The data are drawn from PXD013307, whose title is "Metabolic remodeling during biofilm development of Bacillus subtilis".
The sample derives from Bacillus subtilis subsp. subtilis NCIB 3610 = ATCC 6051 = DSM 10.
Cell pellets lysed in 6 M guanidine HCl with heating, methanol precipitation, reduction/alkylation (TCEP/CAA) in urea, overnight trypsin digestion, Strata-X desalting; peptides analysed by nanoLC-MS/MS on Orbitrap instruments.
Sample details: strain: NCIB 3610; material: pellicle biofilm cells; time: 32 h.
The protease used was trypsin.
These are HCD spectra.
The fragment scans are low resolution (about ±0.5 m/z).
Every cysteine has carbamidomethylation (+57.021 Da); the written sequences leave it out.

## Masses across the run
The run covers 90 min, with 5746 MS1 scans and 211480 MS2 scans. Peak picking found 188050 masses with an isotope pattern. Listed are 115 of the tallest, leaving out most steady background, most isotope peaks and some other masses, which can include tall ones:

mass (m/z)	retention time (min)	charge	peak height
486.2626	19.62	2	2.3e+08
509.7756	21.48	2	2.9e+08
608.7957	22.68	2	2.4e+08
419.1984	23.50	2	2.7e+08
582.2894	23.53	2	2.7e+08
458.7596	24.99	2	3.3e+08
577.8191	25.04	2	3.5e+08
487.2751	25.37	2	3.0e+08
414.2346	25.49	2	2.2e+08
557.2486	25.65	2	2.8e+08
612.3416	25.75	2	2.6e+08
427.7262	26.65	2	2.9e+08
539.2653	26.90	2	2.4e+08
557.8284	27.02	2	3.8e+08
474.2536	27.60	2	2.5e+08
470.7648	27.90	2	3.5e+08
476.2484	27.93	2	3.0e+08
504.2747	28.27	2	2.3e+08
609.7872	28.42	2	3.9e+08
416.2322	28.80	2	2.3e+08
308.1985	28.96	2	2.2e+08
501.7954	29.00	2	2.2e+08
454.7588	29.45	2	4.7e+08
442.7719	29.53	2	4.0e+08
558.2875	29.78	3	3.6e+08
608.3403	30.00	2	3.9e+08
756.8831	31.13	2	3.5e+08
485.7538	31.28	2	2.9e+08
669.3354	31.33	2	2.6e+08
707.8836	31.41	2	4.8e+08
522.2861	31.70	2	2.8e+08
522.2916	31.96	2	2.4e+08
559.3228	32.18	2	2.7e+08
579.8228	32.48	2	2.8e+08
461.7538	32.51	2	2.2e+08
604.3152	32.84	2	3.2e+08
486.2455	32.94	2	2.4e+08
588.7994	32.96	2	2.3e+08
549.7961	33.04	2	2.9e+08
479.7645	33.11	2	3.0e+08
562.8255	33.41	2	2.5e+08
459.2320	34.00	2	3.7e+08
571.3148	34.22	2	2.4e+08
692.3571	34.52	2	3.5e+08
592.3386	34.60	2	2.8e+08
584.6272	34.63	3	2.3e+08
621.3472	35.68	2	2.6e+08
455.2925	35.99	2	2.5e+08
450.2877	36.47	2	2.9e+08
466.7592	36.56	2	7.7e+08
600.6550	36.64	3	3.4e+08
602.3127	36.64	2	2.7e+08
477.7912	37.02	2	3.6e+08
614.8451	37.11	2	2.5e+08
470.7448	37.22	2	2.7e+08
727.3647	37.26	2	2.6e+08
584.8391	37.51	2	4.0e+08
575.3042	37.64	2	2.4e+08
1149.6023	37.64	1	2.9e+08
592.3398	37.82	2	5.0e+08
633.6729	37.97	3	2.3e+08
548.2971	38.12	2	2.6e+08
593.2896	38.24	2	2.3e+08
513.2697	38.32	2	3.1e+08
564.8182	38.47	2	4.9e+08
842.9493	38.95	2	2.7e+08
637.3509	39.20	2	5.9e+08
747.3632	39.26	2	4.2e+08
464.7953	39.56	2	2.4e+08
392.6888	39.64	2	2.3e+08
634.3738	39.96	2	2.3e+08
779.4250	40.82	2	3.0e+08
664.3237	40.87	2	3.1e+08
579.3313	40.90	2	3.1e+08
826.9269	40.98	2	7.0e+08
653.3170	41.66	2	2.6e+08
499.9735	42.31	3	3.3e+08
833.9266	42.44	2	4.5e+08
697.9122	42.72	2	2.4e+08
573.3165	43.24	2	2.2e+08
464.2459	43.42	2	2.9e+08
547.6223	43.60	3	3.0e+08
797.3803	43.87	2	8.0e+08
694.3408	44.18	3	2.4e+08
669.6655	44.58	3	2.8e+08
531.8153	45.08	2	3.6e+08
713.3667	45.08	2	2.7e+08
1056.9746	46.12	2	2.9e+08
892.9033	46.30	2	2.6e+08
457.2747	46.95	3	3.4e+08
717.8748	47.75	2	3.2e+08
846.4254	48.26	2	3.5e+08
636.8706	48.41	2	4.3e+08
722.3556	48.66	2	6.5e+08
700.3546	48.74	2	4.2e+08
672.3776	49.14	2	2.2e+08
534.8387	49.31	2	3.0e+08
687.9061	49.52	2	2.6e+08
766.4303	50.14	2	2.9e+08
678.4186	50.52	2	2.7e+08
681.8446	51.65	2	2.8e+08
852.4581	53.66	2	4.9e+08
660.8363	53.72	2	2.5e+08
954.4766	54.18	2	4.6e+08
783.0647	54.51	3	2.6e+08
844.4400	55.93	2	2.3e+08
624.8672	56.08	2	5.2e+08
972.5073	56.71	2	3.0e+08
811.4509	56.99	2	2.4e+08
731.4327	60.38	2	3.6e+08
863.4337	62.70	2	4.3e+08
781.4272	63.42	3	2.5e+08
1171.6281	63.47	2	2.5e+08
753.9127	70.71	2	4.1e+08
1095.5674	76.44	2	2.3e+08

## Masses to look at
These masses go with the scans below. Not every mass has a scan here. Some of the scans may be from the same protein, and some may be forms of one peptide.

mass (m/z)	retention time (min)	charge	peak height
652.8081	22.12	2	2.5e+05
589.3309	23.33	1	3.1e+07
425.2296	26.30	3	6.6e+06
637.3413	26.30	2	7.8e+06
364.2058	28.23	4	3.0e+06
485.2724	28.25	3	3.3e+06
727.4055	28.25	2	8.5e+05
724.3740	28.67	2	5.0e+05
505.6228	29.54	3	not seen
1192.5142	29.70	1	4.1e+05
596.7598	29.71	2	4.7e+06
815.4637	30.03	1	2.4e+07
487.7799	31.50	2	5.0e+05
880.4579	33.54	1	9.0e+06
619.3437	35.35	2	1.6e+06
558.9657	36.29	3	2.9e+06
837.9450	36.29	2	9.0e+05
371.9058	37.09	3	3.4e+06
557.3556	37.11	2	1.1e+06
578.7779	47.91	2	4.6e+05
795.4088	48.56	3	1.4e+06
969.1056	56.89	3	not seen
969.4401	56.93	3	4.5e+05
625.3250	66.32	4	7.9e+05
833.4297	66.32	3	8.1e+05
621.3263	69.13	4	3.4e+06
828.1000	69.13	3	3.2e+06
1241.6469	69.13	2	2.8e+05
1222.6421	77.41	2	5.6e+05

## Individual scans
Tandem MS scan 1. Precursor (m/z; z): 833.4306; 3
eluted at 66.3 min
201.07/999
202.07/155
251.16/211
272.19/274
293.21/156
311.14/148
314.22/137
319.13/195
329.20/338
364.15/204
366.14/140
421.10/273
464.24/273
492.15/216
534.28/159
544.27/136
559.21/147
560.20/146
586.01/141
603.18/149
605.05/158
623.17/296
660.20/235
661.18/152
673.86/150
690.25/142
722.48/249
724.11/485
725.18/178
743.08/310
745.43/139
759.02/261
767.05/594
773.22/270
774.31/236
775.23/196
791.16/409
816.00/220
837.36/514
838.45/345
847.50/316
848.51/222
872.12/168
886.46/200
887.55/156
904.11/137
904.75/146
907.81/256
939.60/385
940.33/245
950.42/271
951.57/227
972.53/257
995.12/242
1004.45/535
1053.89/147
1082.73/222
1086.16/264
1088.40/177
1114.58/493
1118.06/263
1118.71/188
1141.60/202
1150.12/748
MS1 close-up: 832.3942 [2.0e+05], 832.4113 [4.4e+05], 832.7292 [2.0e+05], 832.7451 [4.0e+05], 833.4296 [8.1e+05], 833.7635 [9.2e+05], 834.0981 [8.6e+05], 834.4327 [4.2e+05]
Best hit: SLAGYEAILHDIQHLLTGNM[Oxidation]SAK
Certainty: 0.99
From: L-Ala-D/L-Glu epimerase (ykfB, O34508)
Assigned peaks:
- b2, 201.07
- y21+++, 767.05
- y18++, 1004.45
- y8, 837.36
- y7 or y19+++, 724.11
- y14++, 791.16
- y17++, 939.60
- y8 isotope, 838.45
- b4, 329.20
- y15++, 847.50
- y20+++, 743.08
- y6, 623.17
- b3, 272.19
- a5, 464.24
- y9, 950.42
- y13++, 722.48
- b5, 492.15
- b6-H2O or y16+++, 603.18
- b4-H2O or b6++, 311.14
- b11++, 586.01
- y16++, 904.11
- y10++, 544.27

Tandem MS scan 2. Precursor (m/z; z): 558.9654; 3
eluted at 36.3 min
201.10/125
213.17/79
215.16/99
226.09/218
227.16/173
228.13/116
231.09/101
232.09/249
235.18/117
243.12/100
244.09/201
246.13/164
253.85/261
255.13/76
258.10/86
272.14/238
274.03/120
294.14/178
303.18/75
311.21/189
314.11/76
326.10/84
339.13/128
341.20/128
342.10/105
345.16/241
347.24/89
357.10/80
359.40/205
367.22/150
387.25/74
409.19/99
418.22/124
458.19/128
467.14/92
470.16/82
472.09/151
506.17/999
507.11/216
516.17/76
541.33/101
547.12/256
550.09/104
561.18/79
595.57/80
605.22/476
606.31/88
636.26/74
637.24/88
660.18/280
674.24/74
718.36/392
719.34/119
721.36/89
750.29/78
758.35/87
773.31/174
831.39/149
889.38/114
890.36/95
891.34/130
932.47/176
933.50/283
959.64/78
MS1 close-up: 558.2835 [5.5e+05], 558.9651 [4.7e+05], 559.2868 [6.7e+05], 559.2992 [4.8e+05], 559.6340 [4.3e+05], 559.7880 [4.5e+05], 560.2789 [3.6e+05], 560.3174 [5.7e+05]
Best hit: ENIETEQLIVPHPR
Certainty: 0.99
From: 2-amino-4-hydroxy-6-hydroxymethyldihydropteridine pyrophosphokinase (folK, P29252)
Assigned peaks:
- y4, 506.17
- y5, 605.22
- y6, 718.36
- y2, 272.14
- y4 isotope, 507.11
- b2, 244.09
- y13++, 773.31
- y7, 831.39
- a4, 458.19
- b3-H2O, 339.13
- y6 isotope, 719.34
- y3, 409.19
- y5 isotope, 606.31
- b8-H2O++, 470.16
- b3, 357.10
- y10++, 595.57
- y8, 959.64
- y2-NH3, 255.13
- y13+++, 516.17
- y5++, 303.18

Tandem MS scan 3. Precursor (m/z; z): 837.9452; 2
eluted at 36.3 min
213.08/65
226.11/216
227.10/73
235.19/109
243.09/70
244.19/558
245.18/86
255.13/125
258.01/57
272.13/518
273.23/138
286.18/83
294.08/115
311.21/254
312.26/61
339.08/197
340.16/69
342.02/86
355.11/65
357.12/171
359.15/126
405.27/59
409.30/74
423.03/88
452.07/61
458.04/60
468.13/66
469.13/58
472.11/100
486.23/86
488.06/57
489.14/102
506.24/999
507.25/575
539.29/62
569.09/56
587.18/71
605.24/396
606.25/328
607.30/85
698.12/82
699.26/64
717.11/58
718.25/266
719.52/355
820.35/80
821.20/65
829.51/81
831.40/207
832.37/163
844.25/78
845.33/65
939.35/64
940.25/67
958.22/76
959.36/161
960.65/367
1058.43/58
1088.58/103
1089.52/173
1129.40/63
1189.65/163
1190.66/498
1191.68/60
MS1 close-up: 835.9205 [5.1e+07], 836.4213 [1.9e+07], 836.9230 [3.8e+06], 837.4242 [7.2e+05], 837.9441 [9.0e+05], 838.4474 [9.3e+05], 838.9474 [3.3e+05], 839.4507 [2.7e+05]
The same neutral mass as scan 2, at another charge and at about the same time. Shared peaks include that scan's b2, b3, y2, y3, y4, y5, y6 and y7.
Best hit: ENIETEQLIVPHPR
Certainty: 0.99
From: 2-amino-4-hydroxy-6-hydroxymethyldihydropteridine pyrophosphokinase (folK, P29252)
Assigned peaks:
- y4, 506.24
- b2, 244.19
- y2, 272.13
- y5, 605.24
- y6, 718.25
- b2-H2O, 226.11
- y7, 831.40
- b3-H2O, 339.08
- b3, 357.12
- y10, 1189.65
- y2-NH3, 255.13
- y9, 1088.58
- y4-NH3, 489.14
- b4, 486.23
- b6-H2O, 698.12
- b7, 844.25
- y3, 409.30
- b5, 587.18
- b4-H2O, 468.13
- b8-H2O, 939.35
- b5-H2O, 569.09

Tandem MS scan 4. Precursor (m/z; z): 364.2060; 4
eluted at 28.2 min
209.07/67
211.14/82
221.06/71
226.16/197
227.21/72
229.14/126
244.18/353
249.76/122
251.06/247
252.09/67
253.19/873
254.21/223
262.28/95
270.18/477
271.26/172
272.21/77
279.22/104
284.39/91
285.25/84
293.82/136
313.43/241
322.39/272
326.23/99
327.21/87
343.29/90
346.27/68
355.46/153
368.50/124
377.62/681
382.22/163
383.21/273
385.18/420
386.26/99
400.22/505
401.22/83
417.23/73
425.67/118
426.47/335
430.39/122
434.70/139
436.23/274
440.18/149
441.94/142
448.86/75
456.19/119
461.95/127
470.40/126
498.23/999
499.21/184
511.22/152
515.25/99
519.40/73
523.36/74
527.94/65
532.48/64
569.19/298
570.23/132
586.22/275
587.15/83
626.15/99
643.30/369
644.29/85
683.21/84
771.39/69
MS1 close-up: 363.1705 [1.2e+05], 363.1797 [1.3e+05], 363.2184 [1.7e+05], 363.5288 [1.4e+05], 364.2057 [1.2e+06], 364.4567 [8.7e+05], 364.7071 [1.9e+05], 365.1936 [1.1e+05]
Best hit: LRLDANQGWRPK
Certainty: 0.99
From: L-Ala-D/L-Glu epimerase (ykfB, O34508)
Assigned peaks:
- b4, 498.23
- y3, 400.22
- b2, 270.18
- y5, 643.30
- y2, 244.18
- y4, 586.22
- b3, 383.21
- b4 isotope, 499.21
- y3-H2O, 382.22
- b4++, 249.76
- y5 isotope, 644.29
- y3 isotope, 401.22
- y4 isotope, 587.15
- y6, 771.39

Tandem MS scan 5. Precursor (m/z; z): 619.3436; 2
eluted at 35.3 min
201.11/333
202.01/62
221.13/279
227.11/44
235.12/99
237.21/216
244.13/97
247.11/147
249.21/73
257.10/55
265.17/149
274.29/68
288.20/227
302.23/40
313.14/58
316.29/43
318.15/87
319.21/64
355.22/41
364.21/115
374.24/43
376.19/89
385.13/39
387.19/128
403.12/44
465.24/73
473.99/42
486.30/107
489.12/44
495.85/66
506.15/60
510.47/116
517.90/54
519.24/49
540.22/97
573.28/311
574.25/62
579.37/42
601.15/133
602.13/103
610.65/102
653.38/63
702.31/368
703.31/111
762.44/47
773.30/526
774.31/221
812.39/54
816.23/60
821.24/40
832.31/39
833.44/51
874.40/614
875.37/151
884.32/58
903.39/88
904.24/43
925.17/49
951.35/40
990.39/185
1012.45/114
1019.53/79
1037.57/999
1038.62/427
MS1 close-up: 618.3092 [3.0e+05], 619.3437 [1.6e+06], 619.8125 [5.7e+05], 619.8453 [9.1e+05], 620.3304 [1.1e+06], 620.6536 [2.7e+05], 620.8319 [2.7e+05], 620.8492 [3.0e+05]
Best hit: TVYTAESVIVR
Certainty: 0.99
From: L-Ala-D/L-Glu epimerase (ykfB, O34508)
Assigned peaks:
- y9, 1037.57
- y8, 874.40
- y7, 773.30
- y9 isotope, 1038.62
- y6, 702.31
- b2, 201.11
- y5, 573.28
- y7 isotope, 774.31
- y8 isotope, 875.37
- y3, 387.19
- b3, 364.21
- y6 isotope, 703.31
- y4, 486.30
- y9-H2O, 1019.53
- b4, 465.24
- y5 isotope, 574.25
- y2-NH3, 257.10
- b8-H2O, 833.44

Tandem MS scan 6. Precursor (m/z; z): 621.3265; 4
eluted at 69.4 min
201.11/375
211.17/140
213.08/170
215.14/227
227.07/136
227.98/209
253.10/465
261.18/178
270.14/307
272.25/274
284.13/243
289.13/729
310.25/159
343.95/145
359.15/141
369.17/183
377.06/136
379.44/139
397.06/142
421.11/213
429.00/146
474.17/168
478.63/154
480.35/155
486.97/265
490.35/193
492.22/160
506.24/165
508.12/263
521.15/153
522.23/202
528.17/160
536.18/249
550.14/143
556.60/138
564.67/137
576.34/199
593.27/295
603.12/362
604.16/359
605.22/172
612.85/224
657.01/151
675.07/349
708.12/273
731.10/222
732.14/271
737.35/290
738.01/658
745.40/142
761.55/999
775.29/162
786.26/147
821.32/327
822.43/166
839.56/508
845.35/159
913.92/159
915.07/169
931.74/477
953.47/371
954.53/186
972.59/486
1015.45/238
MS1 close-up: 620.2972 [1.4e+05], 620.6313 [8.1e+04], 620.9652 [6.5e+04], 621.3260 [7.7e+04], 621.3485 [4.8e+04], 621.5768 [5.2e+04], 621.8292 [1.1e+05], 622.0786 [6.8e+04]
Compared with scan 1, the neutral mass is about 15.99 Da lighter. Recurring here: that scan's b2, b3 and b5. Moved by the same mass, divided by the ion's charge: that scan's y8 to 821.32, y15++ to 839.56, y17++ to 931.74, y20+++ to 738.01, y21+++ to 761.55.
Best hit: SLAGYEAILHDIQHLLTGNMSAK
Certainty: 0.99
From: L-Ala-D/L-Glu epimerase (ykfB, O34508)
Assigned peaks:
- y21+++, 761.55
- y20+++, 738.01
- y15++, 839.56
- y17++, 931.74
- b2, 201.11
- y8, 821.32
- b3, 272.25
- y7, 708.12
- b5-H2O, 474.17
- y8 isotope, 822.43
- b5, 492.22
- y12++, 657.01
- y5, 550.14

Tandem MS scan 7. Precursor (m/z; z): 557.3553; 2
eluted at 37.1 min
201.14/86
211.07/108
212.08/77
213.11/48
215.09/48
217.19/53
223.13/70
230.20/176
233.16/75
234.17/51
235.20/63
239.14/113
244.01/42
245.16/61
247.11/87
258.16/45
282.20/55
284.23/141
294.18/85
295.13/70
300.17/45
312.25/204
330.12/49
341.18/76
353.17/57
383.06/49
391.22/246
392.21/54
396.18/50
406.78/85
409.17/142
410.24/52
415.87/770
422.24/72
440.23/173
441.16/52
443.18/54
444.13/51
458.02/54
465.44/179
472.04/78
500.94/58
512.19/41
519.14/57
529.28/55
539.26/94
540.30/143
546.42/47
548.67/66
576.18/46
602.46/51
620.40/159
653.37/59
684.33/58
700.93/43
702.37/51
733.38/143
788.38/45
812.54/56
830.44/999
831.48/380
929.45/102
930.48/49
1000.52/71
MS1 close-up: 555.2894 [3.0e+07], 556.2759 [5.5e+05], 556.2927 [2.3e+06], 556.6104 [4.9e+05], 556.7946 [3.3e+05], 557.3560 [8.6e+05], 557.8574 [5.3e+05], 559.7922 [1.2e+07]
Best hit: IAVPLTKPFK
Certainty: 0.99
From: L-Ala-D/L-Glu epimerase (ykfB, O34508)
Assigned peaks:
- y7, 830.44
- y7++, 415.87
- y7 isotope, 831.48
- y3, 391.22
- y8++, 465.44
- y5, 620.40
- y6, 733.38
- b3, 284.23
- y8, 929.45
- y7-H2O++, 406.78
- y2, 294.18
- y9, 1000.52
- y7-H2O, 812.54
- y3 isotope, 392.21
- y8 isotope, 930.48

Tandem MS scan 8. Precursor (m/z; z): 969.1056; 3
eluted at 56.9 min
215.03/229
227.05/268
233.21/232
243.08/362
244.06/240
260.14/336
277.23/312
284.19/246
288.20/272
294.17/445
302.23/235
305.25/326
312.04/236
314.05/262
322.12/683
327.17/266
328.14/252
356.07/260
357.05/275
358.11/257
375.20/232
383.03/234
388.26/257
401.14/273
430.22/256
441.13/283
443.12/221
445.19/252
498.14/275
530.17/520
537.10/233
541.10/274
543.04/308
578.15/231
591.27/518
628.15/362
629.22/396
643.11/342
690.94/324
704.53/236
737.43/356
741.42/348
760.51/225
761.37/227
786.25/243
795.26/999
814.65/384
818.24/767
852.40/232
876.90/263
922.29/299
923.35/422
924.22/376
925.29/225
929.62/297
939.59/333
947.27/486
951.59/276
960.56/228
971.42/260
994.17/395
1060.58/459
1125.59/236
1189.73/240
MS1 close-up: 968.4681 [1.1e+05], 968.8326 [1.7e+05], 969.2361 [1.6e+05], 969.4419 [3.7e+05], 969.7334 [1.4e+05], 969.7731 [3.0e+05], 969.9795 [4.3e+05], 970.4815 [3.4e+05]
Best hit: DTLETDYTVSVNSPEEMAADAENYLK
Certainty: 0.90
From: L-Ala-D/L-Glu epimerase (ykfB, O34508)
Assigned peaks:
- y8, 923.35
- y9, 994.17
- y6, 737.43
- y2, 260.14
- b4-H2O, 441.13
- y10 or b10, 1125.59
- b13-H2O++, 704.53
- b3-H2O, 312.04
- a3, 302.23
- y4, 537.10
- y7, 852.40

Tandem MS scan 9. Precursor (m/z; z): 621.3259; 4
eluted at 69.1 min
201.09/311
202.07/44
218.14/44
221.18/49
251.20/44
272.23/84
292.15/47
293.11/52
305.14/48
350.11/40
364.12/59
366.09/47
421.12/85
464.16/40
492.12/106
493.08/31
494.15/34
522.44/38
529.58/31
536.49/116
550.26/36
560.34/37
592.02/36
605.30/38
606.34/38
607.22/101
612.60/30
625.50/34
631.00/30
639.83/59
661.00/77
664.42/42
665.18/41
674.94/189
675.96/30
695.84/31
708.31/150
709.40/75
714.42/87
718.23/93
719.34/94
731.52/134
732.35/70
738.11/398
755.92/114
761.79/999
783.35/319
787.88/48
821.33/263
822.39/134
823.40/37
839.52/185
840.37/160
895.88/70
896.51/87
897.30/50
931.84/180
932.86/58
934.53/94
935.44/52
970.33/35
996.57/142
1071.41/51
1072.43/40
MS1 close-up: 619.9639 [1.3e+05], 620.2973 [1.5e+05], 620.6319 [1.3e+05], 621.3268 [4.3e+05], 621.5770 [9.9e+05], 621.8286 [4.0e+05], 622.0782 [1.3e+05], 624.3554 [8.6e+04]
The same precursor as scan 6 and at about the same time. The peaks in common include scan 6's b5, y5, y7, y8, y15++, y17++, y20+++ and y21+++.
Best hit: SLAGYEAILHDIQHLLTGNMSAK
Certainty: 0.99
From: L-Ala-D/L-Glu epimerase (ykfB, O34508)
Assigned peaks:
- y21+++, 761.79
- y20+++, 738.11
- y14++, 783.35
- b2, 201.09
- y8, 821.33
- y15++, 839.52
- y17++, 931.84
- y7, 708.31
- y8 isotope, 822.39
- y10++, 536.49
- b5, 492.12
- y6, 607.22
- y9, 934.53
- y13++, 714.42
- b3, 272.23
- y7 isotope, 709.40
- y16++, 895.88
- y9 isotope, 935.44
- y10, 1071.41
- y3, 305.14
- y2, 218.14
- y10 isotope, 1072.43
- y5, 550.26
- b5 isotope, 493.08

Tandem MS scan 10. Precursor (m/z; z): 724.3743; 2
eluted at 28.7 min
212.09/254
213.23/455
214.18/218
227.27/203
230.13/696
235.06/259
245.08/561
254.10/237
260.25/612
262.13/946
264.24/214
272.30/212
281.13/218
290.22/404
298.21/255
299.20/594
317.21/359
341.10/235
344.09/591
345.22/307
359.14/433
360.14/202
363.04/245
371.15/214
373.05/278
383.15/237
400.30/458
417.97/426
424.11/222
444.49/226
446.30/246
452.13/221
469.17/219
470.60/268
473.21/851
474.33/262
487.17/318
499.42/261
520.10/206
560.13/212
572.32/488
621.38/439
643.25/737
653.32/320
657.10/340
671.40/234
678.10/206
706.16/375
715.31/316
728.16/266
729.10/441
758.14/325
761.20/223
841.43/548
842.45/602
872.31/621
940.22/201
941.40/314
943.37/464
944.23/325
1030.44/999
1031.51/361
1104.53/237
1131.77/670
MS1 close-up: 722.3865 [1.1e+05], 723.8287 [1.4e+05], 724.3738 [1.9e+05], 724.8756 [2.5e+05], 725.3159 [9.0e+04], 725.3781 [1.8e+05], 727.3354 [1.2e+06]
Best hit: STQTSANDAVNVIK
Certainty: 0.99
From: Maltodextrin-binding protein MdxE (mdxE, O06989)
Assigned peaks:
- y10, 1030.44
- y4, 473.21
- y6, 643.25
- y11, 1131.77
- y8, 872.31
- y2, 260.25
- y5, 572.32
- y9, 943.37
- y3, 359.14
- b4, 417.97
- y10 isotope, 1031.51
- b3, 317.21
- y7, 758.14
- y9 isotope, 944.23
- b5-H2O, 487.17
- precursor-H2O++, 715.31
- y4 isotope, 474.33
- y3-H2O, 341.10

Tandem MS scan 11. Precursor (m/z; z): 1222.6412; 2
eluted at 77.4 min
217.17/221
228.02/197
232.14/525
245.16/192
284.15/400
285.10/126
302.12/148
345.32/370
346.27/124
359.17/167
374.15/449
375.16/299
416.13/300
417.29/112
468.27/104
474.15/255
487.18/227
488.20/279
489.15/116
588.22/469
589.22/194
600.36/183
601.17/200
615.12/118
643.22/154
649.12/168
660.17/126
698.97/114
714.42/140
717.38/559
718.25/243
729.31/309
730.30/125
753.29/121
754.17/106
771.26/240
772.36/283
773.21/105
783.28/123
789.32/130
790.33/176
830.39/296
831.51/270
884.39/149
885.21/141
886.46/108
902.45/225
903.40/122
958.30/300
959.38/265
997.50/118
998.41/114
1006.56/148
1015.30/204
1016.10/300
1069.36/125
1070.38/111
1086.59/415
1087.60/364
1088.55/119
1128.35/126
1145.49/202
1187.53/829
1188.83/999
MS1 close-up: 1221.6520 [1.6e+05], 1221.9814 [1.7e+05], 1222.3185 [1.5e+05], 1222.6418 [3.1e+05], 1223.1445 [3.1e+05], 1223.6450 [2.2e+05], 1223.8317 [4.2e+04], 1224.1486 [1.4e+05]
Best hit: TSLNPFELLELTQQIENELGR
Certainty: 0.99
From: 2-amino-4-hydroxy-6-hydroxymethyldihydropteridine pyrophosphokinase (folK, P29252)
Assigned peaks:
- y10, 1187.53
- y6, 717.38
- y2, 232.14
- y5, 588.22
- y9, 1086.59
- b3-H2O, 284.15
- y3, 345.32
- b4, 416.13
- y8, 958.30
- y7, 830.39
- b7-NH3, 772.36
- y4, 474.15
- y6 isotope, 718.25
- b7-H2O, 771.26
- b8, 902.45
- y5 isotope, 589.22
- b6-NH3, 643.22
- b8-H2O, 884.39
- b3, 302.12
- b7, 789.32
- b6, 660.17
- b8 isotope, 903.40
- b9-H2O, 997.50
- b4 isotope, 417.29
- b7-NH3 isotope, 773.21

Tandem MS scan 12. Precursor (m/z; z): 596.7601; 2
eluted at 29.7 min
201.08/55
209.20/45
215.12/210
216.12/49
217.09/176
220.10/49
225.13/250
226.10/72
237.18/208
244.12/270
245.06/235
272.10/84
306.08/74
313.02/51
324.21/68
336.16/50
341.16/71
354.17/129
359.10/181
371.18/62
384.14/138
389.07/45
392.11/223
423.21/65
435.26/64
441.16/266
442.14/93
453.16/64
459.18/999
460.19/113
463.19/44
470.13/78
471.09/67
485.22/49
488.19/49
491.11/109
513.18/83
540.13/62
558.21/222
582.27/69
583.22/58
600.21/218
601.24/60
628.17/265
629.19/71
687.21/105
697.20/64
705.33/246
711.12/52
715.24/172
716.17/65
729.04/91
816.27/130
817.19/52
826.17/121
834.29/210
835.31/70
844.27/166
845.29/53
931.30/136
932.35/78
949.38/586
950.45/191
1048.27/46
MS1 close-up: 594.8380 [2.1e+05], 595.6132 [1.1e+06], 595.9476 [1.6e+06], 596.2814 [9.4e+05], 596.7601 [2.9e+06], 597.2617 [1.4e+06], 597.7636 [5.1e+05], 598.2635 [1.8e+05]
Best hit: SGVDEFVHSES
Certainty: 0.99
From: 2-amino-4-hydroxy-6-hydroxymethyldihydropteridine pyrophosphokinase (folK, P29252)
Assigned peaks:
- y4, 459.18
- y8, 949.38
- b3, 244.12
- y4-H2O, 441.16
- y6, 705.33
- y5, 558.21
- y7, 834.29
- y8 isotope, 950.45
- b4, 359.10
- y2-H2O, 217.09
- y4 isotope, 460.19
- y4-H2O isotope, 442.14
- b5-H2O, 470.13
- b4-H2O, 341.16
- y7 isotope, 835.31
- b5, 488.19

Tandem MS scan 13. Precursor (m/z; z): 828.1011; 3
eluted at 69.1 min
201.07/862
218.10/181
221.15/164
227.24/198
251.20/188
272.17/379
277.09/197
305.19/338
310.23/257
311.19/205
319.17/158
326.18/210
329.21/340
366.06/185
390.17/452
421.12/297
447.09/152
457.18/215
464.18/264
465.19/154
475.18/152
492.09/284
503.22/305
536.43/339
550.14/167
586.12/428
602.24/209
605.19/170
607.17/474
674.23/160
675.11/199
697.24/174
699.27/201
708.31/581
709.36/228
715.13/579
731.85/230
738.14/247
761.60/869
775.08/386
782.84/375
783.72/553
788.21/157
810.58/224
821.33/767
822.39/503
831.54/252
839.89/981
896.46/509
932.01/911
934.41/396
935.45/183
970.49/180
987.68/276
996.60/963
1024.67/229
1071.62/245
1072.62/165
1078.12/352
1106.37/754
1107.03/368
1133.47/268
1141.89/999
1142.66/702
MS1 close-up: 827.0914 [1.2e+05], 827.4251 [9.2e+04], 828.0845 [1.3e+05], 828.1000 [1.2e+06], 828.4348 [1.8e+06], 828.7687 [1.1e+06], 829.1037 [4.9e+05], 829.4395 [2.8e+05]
Same neutral mass as scan 6, in a different charge state and at about the same time. Recurring here: that scan's b2, b3, b5, y5, y7, y8, y15++ and y21+++.
Best hit: SLAGYEAILHDIQHLLTGNMSAK
Certainty: 0.99
From: L-Ala-D/L-Glu epimerase (ykfB, O34508)
Assigned peaks:
- y21++, 1141.89
- y15++, 839.89
- y21+++, 761.60
- b2, 201.07
- y8, 821.33
- y20++, 1106.37
- y7, 708.31
- y16++, 896.46
- y8 isotope, 822.39
- y6, 607.17
- b11++, 586.12
- y9, 934.41
- b14++, 775.08
- b3, 272.17
- y14++, 782.84
- b4, 329.21
- y10++, 536.43
- y3, 305.19
- b5, 492.09
- a5, 464.18
- b15++, 831.54
- y10, 1071.62
- y7 isotope, 709.36
- y9 isotope, 935.45
- y2, 218.10
- y5, 550.14
- y10 isotope, 1072.62
- b7-H2O, 674.23

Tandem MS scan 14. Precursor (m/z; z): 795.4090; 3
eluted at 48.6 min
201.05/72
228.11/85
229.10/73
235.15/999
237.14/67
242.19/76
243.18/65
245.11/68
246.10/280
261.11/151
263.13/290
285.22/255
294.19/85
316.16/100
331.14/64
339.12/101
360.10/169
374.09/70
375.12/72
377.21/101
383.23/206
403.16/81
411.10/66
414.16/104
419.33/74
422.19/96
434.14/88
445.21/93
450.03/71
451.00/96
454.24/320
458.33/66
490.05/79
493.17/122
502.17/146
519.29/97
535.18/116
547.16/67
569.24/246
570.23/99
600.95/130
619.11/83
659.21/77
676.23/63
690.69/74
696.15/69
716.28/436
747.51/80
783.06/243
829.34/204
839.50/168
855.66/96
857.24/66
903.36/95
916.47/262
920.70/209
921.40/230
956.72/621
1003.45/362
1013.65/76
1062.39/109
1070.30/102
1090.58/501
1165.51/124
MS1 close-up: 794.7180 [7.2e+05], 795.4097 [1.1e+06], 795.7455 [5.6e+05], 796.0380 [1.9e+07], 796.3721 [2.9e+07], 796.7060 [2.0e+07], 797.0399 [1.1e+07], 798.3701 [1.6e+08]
Best hit: MNNIAYIALGSNIGDRETYLR
Certainty: 0.99
From: 2-amino-4-hydroxy-6-hydroxymethyldihydropteridine pyrophosphokinase (folK, P29252)
Assigned peaks:
- y17++, 956.72
- b2, 246.10
- y14++, 783.06
- y16++, 921.40
- b3, 360.10
- y15++, 839.50
- y19++, 1070.30
- a4, 445.21
- y3-NH3, 434.14
- b2-H2O, 228.11
- y10++, 619.11
- y13++, 747.51
- y6++, 419.33

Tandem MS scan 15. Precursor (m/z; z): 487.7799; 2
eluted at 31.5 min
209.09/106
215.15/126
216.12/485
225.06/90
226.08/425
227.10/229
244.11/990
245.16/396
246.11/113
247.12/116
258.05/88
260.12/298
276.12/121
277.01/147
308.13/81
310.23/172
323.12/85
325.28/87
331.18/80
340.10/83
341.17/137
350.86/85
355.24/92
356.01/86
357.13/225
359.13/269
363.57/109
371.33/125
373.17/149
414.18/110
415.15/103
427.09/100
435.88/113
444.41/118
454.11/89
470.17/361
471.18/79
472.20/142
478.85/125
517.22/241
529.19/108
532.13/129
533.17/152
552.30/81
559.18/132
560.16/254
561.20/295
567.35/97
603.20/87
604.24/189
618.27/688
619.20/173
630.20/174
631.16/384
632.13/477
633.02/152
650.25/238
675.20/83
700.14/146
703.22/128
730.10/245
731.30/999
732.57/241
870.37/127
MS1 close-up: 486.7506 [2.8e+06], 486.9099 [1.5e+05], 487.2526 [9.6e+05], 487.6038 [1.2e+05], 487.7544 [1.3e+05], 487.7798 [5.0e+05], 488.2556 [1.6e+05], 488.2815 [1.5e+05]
Best hit: NELTSAVIK
Certainty: 0.99
From: Maltodextrin-binding protein MdxE (mdxE, O06989)
Assigned peaks:
- y7, 731.30
- b2, 244.11
- y6, 618.27
- a2 or y4++, 216.12
- b2-H2O, 226.08
- y2, 260.12
- y3, 359.13
- y5, 517.22
- b3, 357.13
- y6 isotope, 619.20
- y3-H2O, 341.17
- precursor-H2O++, 478.85
- b3-NH3, 340.10

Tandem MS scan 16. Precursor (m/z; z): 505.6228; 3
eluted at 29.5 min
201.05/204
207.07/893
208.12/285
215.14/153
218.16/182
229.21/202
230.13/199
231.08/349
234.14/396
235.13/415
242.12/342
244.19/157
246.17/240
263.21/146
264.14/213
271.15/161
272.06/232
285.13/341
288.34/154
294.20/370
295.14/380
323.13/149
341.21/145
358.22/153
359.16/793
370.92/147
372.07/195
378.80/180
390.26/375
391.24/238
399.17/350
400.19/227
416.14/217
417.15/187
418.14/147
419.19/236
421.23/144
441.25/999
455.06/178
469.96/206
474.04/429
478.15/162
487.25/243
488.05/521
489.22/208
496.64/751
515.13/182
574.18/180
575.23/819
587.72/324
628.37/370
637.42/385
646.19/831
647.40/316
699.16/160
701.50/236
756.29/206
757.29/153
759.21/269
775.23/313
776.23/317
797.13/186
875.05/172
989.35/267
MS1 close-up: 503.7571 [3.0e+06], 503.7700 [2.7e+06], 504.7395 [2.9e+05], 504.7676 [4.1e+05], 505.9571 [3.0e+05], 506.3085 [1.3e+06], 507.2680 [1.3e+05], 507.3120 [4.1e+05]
Best hit: IKVGKDDIATDIAR
Certainty: 0.99
From: L-Ala-D/L-Glu epimerase (ykfB, O34508)
Assigned peaks:
- y6, 646.19
- y5, 575.23
- y3, 359.16
- y4, 474.04
- y12++, 637.42
- b2, 242.12
- y11++, 587.72
- y7, 759.21
- y9, 989.35
- y2, 246.17
- y13++, 701.50
- b7, 756.29
- b7++, 378.80
- b3-H2O, 323.13
- b3 or y3-H2O, 341.21

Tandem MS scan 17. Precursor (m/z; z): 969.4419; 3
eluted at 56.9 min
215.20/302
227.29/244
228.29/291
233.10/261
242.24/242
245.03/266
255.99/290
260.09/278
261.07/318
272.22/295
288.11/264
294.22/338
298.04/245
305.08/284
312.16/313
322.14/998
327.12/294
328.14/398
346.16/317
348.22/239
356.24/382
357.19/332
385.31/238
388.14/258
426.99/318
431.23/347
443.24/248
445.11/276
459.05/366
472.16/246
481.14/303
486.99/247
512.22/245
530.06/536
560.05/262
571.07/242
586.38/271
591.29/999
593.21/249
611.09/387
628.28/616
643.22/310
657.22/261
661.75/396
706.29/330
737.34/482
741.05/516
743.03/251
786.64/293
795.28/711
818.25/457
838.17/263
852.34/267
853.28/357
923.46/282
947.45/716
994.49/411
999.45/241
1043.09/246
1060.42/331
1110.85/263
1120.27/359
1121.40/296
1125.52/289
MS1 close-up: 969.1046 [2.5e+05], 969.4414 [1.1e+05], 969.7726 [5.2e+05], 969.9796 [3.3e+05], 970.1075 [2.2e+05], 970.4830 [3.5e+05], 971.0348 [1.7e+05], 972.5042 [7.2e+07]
Best hit: DTLETDYTVSVNSPEEMAADAENYLK picked at isotope +1
Certainty: 0.90
From: L-Ala-D/L-Glu epimerase (ykfB, O34508)
Assigned peaks:
- b17-H2O++, 947.45
- y13++, 741.05
- y6, 737.34
- y9, 994.49
- b4, 459.05
- b21++, 1120.27
- b3-H2O, 312.16
- y10 or b10, 1125.52
- y8, 923.46
- y2, 260.09
- y7, 852.34
- b7, 838.17
- b5, 560.05
- b6-H2O, 657.22
- y2-H2O, 242.24

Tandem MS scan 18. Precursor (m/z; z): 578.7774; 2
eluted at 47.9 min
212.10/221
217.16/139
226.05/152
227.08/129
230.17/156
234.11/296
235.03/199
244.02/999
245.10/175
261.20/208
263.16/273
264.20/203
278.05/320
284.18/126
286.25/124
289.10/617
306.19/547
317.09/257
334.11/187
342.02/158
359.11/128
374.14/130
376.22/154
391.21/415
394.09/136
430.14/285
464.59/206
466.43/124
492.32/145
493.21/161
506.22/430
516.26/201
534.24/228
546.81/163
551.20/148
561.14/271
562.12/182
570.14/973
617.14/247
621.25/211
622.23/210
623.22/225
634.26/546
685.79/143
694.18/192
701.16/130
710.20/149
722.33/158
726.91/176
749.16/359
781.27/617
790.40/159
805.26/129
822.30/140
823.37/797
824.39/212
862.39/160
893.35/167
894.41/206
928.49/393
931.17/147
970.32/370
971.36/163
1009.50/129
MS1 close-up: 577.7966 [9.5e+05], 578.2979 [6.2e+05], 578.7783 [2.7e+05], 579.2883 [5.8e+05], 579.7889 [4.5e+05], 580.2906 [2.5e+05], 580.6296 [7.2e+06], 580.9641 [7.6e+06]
Best hit: WFETYWPK
Certainty: 0.98
From: Maltodextrin-binding protein MdxE (mdxE, O06989)
Assigned peaks:
- y2, 244.02
- precursor-H2O++, 570.14
- y6, 823.37
- a2, 306.19
- y7, 970.32
- y3, 430.14
- y6 isotope, 824.39
- y5, 694.18
- b2, 334.11
- y7 isotope, 971.36
- y2-H2O, 226.05
- y6-H2O, 805.26

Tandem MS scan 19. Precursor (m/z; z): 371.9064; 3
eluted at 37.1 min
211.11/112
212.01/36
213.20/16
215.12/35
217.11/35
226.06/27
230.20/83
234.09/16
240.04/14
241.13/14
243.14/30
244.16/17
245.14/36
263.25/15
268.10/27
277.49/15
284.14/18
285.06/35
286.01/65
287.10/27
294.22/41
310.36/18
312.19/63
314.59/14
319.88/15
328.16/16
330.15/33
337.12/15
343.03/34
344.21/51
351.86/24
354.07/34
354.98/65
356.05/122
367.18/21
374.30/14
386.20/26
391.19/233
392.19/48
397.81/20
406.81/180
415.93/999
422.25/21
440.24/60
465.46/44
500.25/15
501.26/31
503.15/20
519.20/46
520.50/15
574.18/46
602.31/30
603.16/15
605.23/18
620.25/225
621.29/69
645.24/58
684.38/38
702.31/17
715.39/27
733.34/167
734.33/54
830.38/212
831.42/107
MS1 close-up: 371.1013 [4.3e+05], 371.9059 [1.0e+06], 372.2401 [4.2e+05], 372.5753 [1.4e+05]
Same neutral mass as scan 7, at another charge and at about the same time. Shared peaks include that scan's y2, y3, y5, y6, y7 and y7++.
Best hit: IAVPLTKPFK
Certainty: 0.99
From: L-Ala-D/L-Glu epimerase (ykfB, O34508)
Assigned peaks:
- y7++, 415.93
- y3, 391.19
- y5, 620.25
- y7, 830.38
- y7-H2O++, 406.81
- y6, 733.34
- y7 isotope, 831.42
- y5 isotope, 621.29
- y6 isotope, 734.33
- y3 isotope, 392.19
- y4, 519.20
- y2, 294.22
- y5-H2O, 602.31
- y6-H2O, 715.39
- y6++, 367.18
- y5-H2O isotope, 603.16

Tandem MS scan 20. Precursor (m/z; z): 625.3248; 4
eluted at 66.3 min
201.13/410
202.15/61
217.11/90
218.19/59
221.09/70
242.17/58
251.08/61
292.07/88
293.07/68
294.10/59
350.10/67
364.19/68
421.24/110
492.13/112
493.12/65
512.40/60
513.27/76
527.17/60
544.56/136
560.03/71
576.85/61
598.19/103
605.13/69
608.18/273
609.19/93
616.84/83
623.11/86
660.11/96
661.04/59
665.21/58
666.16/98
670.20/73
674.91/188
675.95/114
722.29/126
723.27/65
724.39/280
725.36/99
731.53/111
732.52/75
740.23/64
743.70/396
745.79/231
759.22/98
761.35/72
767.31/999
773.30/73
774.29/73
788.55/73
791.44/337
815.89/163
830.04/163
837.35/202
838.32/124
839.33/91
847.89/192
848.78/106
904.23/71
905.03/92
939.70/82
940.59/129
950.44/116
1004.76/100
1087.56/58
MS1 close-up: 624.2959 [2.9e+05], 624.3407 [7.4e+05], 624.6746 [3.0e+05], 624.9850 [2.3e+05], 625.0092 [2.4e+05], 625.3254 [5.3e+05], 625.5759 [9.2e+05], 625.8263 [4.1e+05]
Same neutral mass as scan 1, in a different charge state and at about the same time. Shared peaks include scan 1's y6, y8, y9, y10++, y13++, y15++, y16++ and y17++.
Best hit: SLAGYEAILHDIQHLLTGNM[Oxidation]SAK
Certainty: 0.99
From: L-Ala-D/L-Glu epimerase (ykfB, O34508)
Assigned peaks:
- b2, 201.13
- y7, 724.39
- y11++, 608.18
- y8, 837.35
- y15++, 847.89
- y10++, 544.56
- y13++, 722.29
- y8 isotope, 838.32
- y9, 950.44
- b5, 492.13
- y7 isotope, 725.36
- y6, 623.11
- y17++, 939.70
- y16++, 904.23
- y6-H2O, 605.13
- b11-H2O++, 576.85
- y10, 1087.56

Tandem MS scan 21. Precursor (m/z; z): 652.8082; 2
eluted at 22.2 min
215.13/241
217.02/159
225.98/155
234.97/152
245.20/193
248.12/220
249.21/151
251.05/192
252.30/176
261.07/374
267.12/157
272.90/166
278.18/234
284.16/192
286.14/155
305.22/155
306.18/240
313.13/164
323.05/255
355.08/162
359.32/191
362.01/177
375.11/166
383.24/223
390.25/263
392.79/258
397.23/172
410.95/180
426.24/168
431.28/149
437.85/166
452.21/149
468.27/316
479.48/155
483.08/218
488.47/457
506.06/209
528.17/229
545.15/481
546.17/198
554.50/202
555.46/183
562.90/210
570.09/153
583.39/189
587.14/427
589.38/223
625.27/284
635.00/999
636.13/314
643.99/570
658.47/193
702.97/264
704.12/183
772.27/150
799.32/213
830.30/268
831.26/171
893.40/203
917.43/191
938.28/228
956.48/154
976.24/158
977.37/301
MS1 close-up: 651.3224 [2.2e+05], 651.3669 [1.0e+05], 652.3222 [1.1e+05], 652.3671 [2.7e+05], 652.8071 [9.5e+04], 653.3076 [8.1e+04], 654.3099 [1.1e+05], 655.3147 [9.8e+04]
Best hit: NGTDSGDIGLNNK
Certainty: 0.99
From: Maltodextrin-binding protein MdxE (mdxE, O06989)
Assigned peaks:
- precursor-H2O++, 643.99
- y5, 545.15
- y4, 488.47
- y2, 261.07
- y8, 830.30
- y5-NH3, 528.17
- b9-H2O, 799.32
- y5 isotope, 546.17
- y6, 658.47
- y9, 917.43
- y8 isotope, 831.26
- y3, 375.11
- b3, 272.90

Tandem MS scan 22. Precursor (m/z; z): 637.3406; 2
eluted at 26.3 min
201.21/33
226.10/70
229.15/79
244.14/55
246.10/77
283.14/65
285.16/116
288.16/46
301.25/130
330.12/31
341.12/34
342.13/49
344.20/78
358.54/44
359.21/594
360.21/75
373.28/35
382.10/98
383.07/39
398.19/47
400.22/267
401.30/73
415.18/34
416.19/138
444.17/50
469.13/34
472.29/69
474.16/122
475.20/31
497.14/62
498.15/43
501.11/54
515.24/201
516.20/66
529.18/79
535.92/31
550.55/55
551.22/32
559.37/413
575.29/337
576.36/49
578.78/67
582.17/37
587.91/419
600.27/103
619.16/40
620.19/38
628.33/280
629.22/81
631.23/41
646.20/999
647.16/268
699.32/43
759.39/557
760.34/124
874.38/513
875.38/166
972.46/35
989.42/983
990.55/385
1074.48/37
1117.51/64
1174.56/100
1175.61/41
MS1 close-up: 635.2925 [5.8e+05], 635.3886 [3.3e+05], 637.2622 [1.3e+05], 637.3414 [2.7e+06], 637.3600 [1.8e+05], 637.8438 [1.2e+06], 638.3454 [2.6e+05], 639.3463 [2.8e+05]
Against scan 16, this peptide measures about 241.18 Da lighter. Shared peaks include that scan's y2, y3, y4, y5, y6, y7, y9 and y11++. Shifted by that mass: scan 16's b7 to 515.24 (b5 here).
Best hit: VGKDDIATDIAR
Certainty: 0.99
From: L-Ala-D/L-Glu epimerase (ykfB, O34508)
Assigned peaks:
- y6, 646.20
- y9, 989.42
- y3, 359.21
- y7, 759.39
- y8, 874.38
- y11++, 587.91
- y10++, 559.37
- y9 isotope, 990.55
- y5, 575.29
- y6 isotope, 647.16
- b4, 400.22
- b5, 515.24
- y8 isotope, 875.38
- y7 isotope, 760.34
- y4, 474.16
- b3, 285.16
- a6, 600.27
- y11, 1174.56
- b4-H2O, 382.10
- y2-NH3, 229.15
- y2, 246.10
- y3 isotope, 360.21
- b4 isotope, 401.30
- b5 isotope, 516.20
- y10, 1117.51
- b5-H2O, 497.14
- y3-NH3, 342.13
- y5 isotope, 576.36
- b7, 699.32
- y11 isotope, 1175.61
- y9-NH3, 972.46
- y4 isotope, 475.20

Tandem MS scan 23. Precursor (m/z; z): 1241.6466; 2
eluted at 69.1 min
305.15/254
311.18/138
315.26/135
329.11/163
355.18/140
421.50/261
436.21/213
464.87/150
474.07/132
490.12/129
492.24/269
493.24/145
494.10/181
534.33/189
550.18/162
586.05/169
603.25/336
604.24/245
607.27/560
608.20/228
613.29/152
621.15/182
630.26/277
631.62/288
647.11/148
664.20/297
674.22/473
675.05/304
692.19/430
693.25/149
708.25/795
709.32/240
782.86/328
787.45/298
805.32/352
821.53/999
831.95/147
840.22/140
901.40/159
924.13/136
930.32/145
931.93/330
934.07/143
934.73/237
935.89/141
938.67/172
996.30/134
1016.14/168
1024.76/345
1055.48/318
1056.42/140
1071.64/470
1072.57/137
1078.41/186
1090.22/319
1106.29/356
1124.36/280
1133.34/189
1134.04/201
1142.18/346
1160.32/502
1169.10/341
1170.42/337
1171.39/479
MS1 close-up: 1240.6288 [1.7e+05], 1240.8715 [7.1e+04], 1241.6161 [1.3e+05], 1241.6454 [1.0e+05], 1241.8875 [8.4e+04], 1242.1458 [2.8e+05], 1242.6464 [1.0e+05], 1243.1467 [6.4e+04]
The same neutral mass as scan 6, at another charge and at about the same time. The peaks in common include that scan's b5, y5, y7, y8 and y17++.
Best hit: SLAGYEAILHDIQHLLTGNMSAK
Certainty: 0.99
From: L-Ala-D/L-Glu epimerase (ykfB, O34508)
Assigned peaks:
- y8, 821.53
- y7, 708.25
- y6, 607.27
- b7-H2O, 674.22
- y10, 1071.64
- b7, 692.19
- y20++, 1106.29
- b8, 805.32
- b11, 1170.42
- b6-H2O, 603.25
- y17++, 931.93
- y14++, 782.86
- b10, 1055.48
- b8-H2O, 787.45
- a7, 664.20
- b5, 492.24
- y3, 305.15
- y7 isotope, 709.32
- y6 isotope, 608.20
- y4, 436.21
- b6, 621.15
- b4, 329.11
- y5, 550.18
- b7 isotope, 693.25
- b10 isotope, 1056.42
- b4-H2O, 311.18
- y10 isotope, 1072.57
- b5-H2O, 474.07

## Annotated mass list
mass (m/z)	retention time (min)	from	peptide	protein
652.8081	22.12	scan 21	NGTDSGDIGLNNK	mdxE
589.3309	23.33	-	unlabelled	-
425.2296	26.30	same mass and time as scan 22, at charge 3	VGKDDIATDIAR	ykfB
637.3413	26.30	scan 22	VGKDDIATDIAR	ykfB
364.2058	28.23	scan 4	LRLDANQGWRPK	ykfB
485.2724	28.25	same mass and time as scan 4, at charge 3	LRLDANQGWRPK	ykfB
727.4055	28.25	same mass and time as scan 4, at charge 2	LRLDANQGWRPK	ykfB
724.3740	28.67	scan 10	STQTSANDAVNVIK	mdxE
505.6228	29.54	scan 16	IKVGKDDIATDIAR	ykfB
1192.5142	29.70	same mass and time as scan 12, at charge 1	SGVDEFVHSES	folK
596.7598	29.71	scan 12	SGVDEFVHSES	folK
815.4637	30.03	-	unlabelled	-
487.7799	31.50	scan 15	NELTSAVIK	mdxE
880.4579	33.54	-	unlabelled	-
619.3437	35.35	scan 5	TVYTAESVIVR	ykfB
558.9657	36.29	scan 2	ENIETEQLIVPHPR	folK
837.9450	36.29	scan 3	ENIETEQLIVPHPR	folK
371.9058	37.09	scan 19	IAVPLTKPFK	ykfB
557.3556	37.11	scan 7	IAVPLTKPFK	ykfB
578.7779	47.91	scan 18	WFETYWPK	mdxE
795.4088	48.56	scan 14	MNNIAYIALGSNIGDRETYLR	folK
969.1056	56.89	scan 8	DTLETDYTVSVNSPEEMAADAENYLK	ykfB
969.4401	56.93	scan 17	DTLETDYTVSVNSPEEMAADAENYLK picked at isotope +1	ykfB
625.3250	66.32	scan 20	SLAGYEAILHDIQHLLTGNM[Oxidation]SAK	ykfB
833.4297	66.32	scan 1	SLAGYEAILHDIQHLLTGNM[Oxidation]SAK	ykfB
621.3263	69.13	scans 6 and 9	SLAGYEAILHDIQHLLTGNMSAK	ykfB
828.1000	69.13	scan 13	SLAGYEAILHDIQHLLTGNMSAK	ykfB
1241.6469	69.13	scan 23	SLAGYEAILHDIQHLLTGNMSAK	ykfB
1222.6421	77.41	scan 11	TSLNPFELLELTQQIENELGR	folK

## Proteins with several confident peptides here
- Scans 1, 4, 5, 6, 7, 8, 9, 13, 16, 17, 19, 20, 22 and 23: 7 peptides of L-Ala-D/L-Glu epimerase (ykfB, O34508). These scans cover residues 11-20, 25-35, 78-100, 128-153, 161-174 and 188-199 of its 366 residues.
- Scans 2, 3, 11, 12 and 14: 4 peptides of 2-amino-4-hydroxy-6-hydroxymethyldihydropteridine pyrophosphokinase (folK, P29252). These scans cover residues 1-21, 64-84, 105-118 and 157-167 of its 167 residues.
- Scans 10, 15, 18 and 21: 4 peptides of Maltodextrin-binding protein MdxE (mdxE, O06989). These scans cover residues 208-220, 232-239, 353-361 and 395-408 of its 417 residues.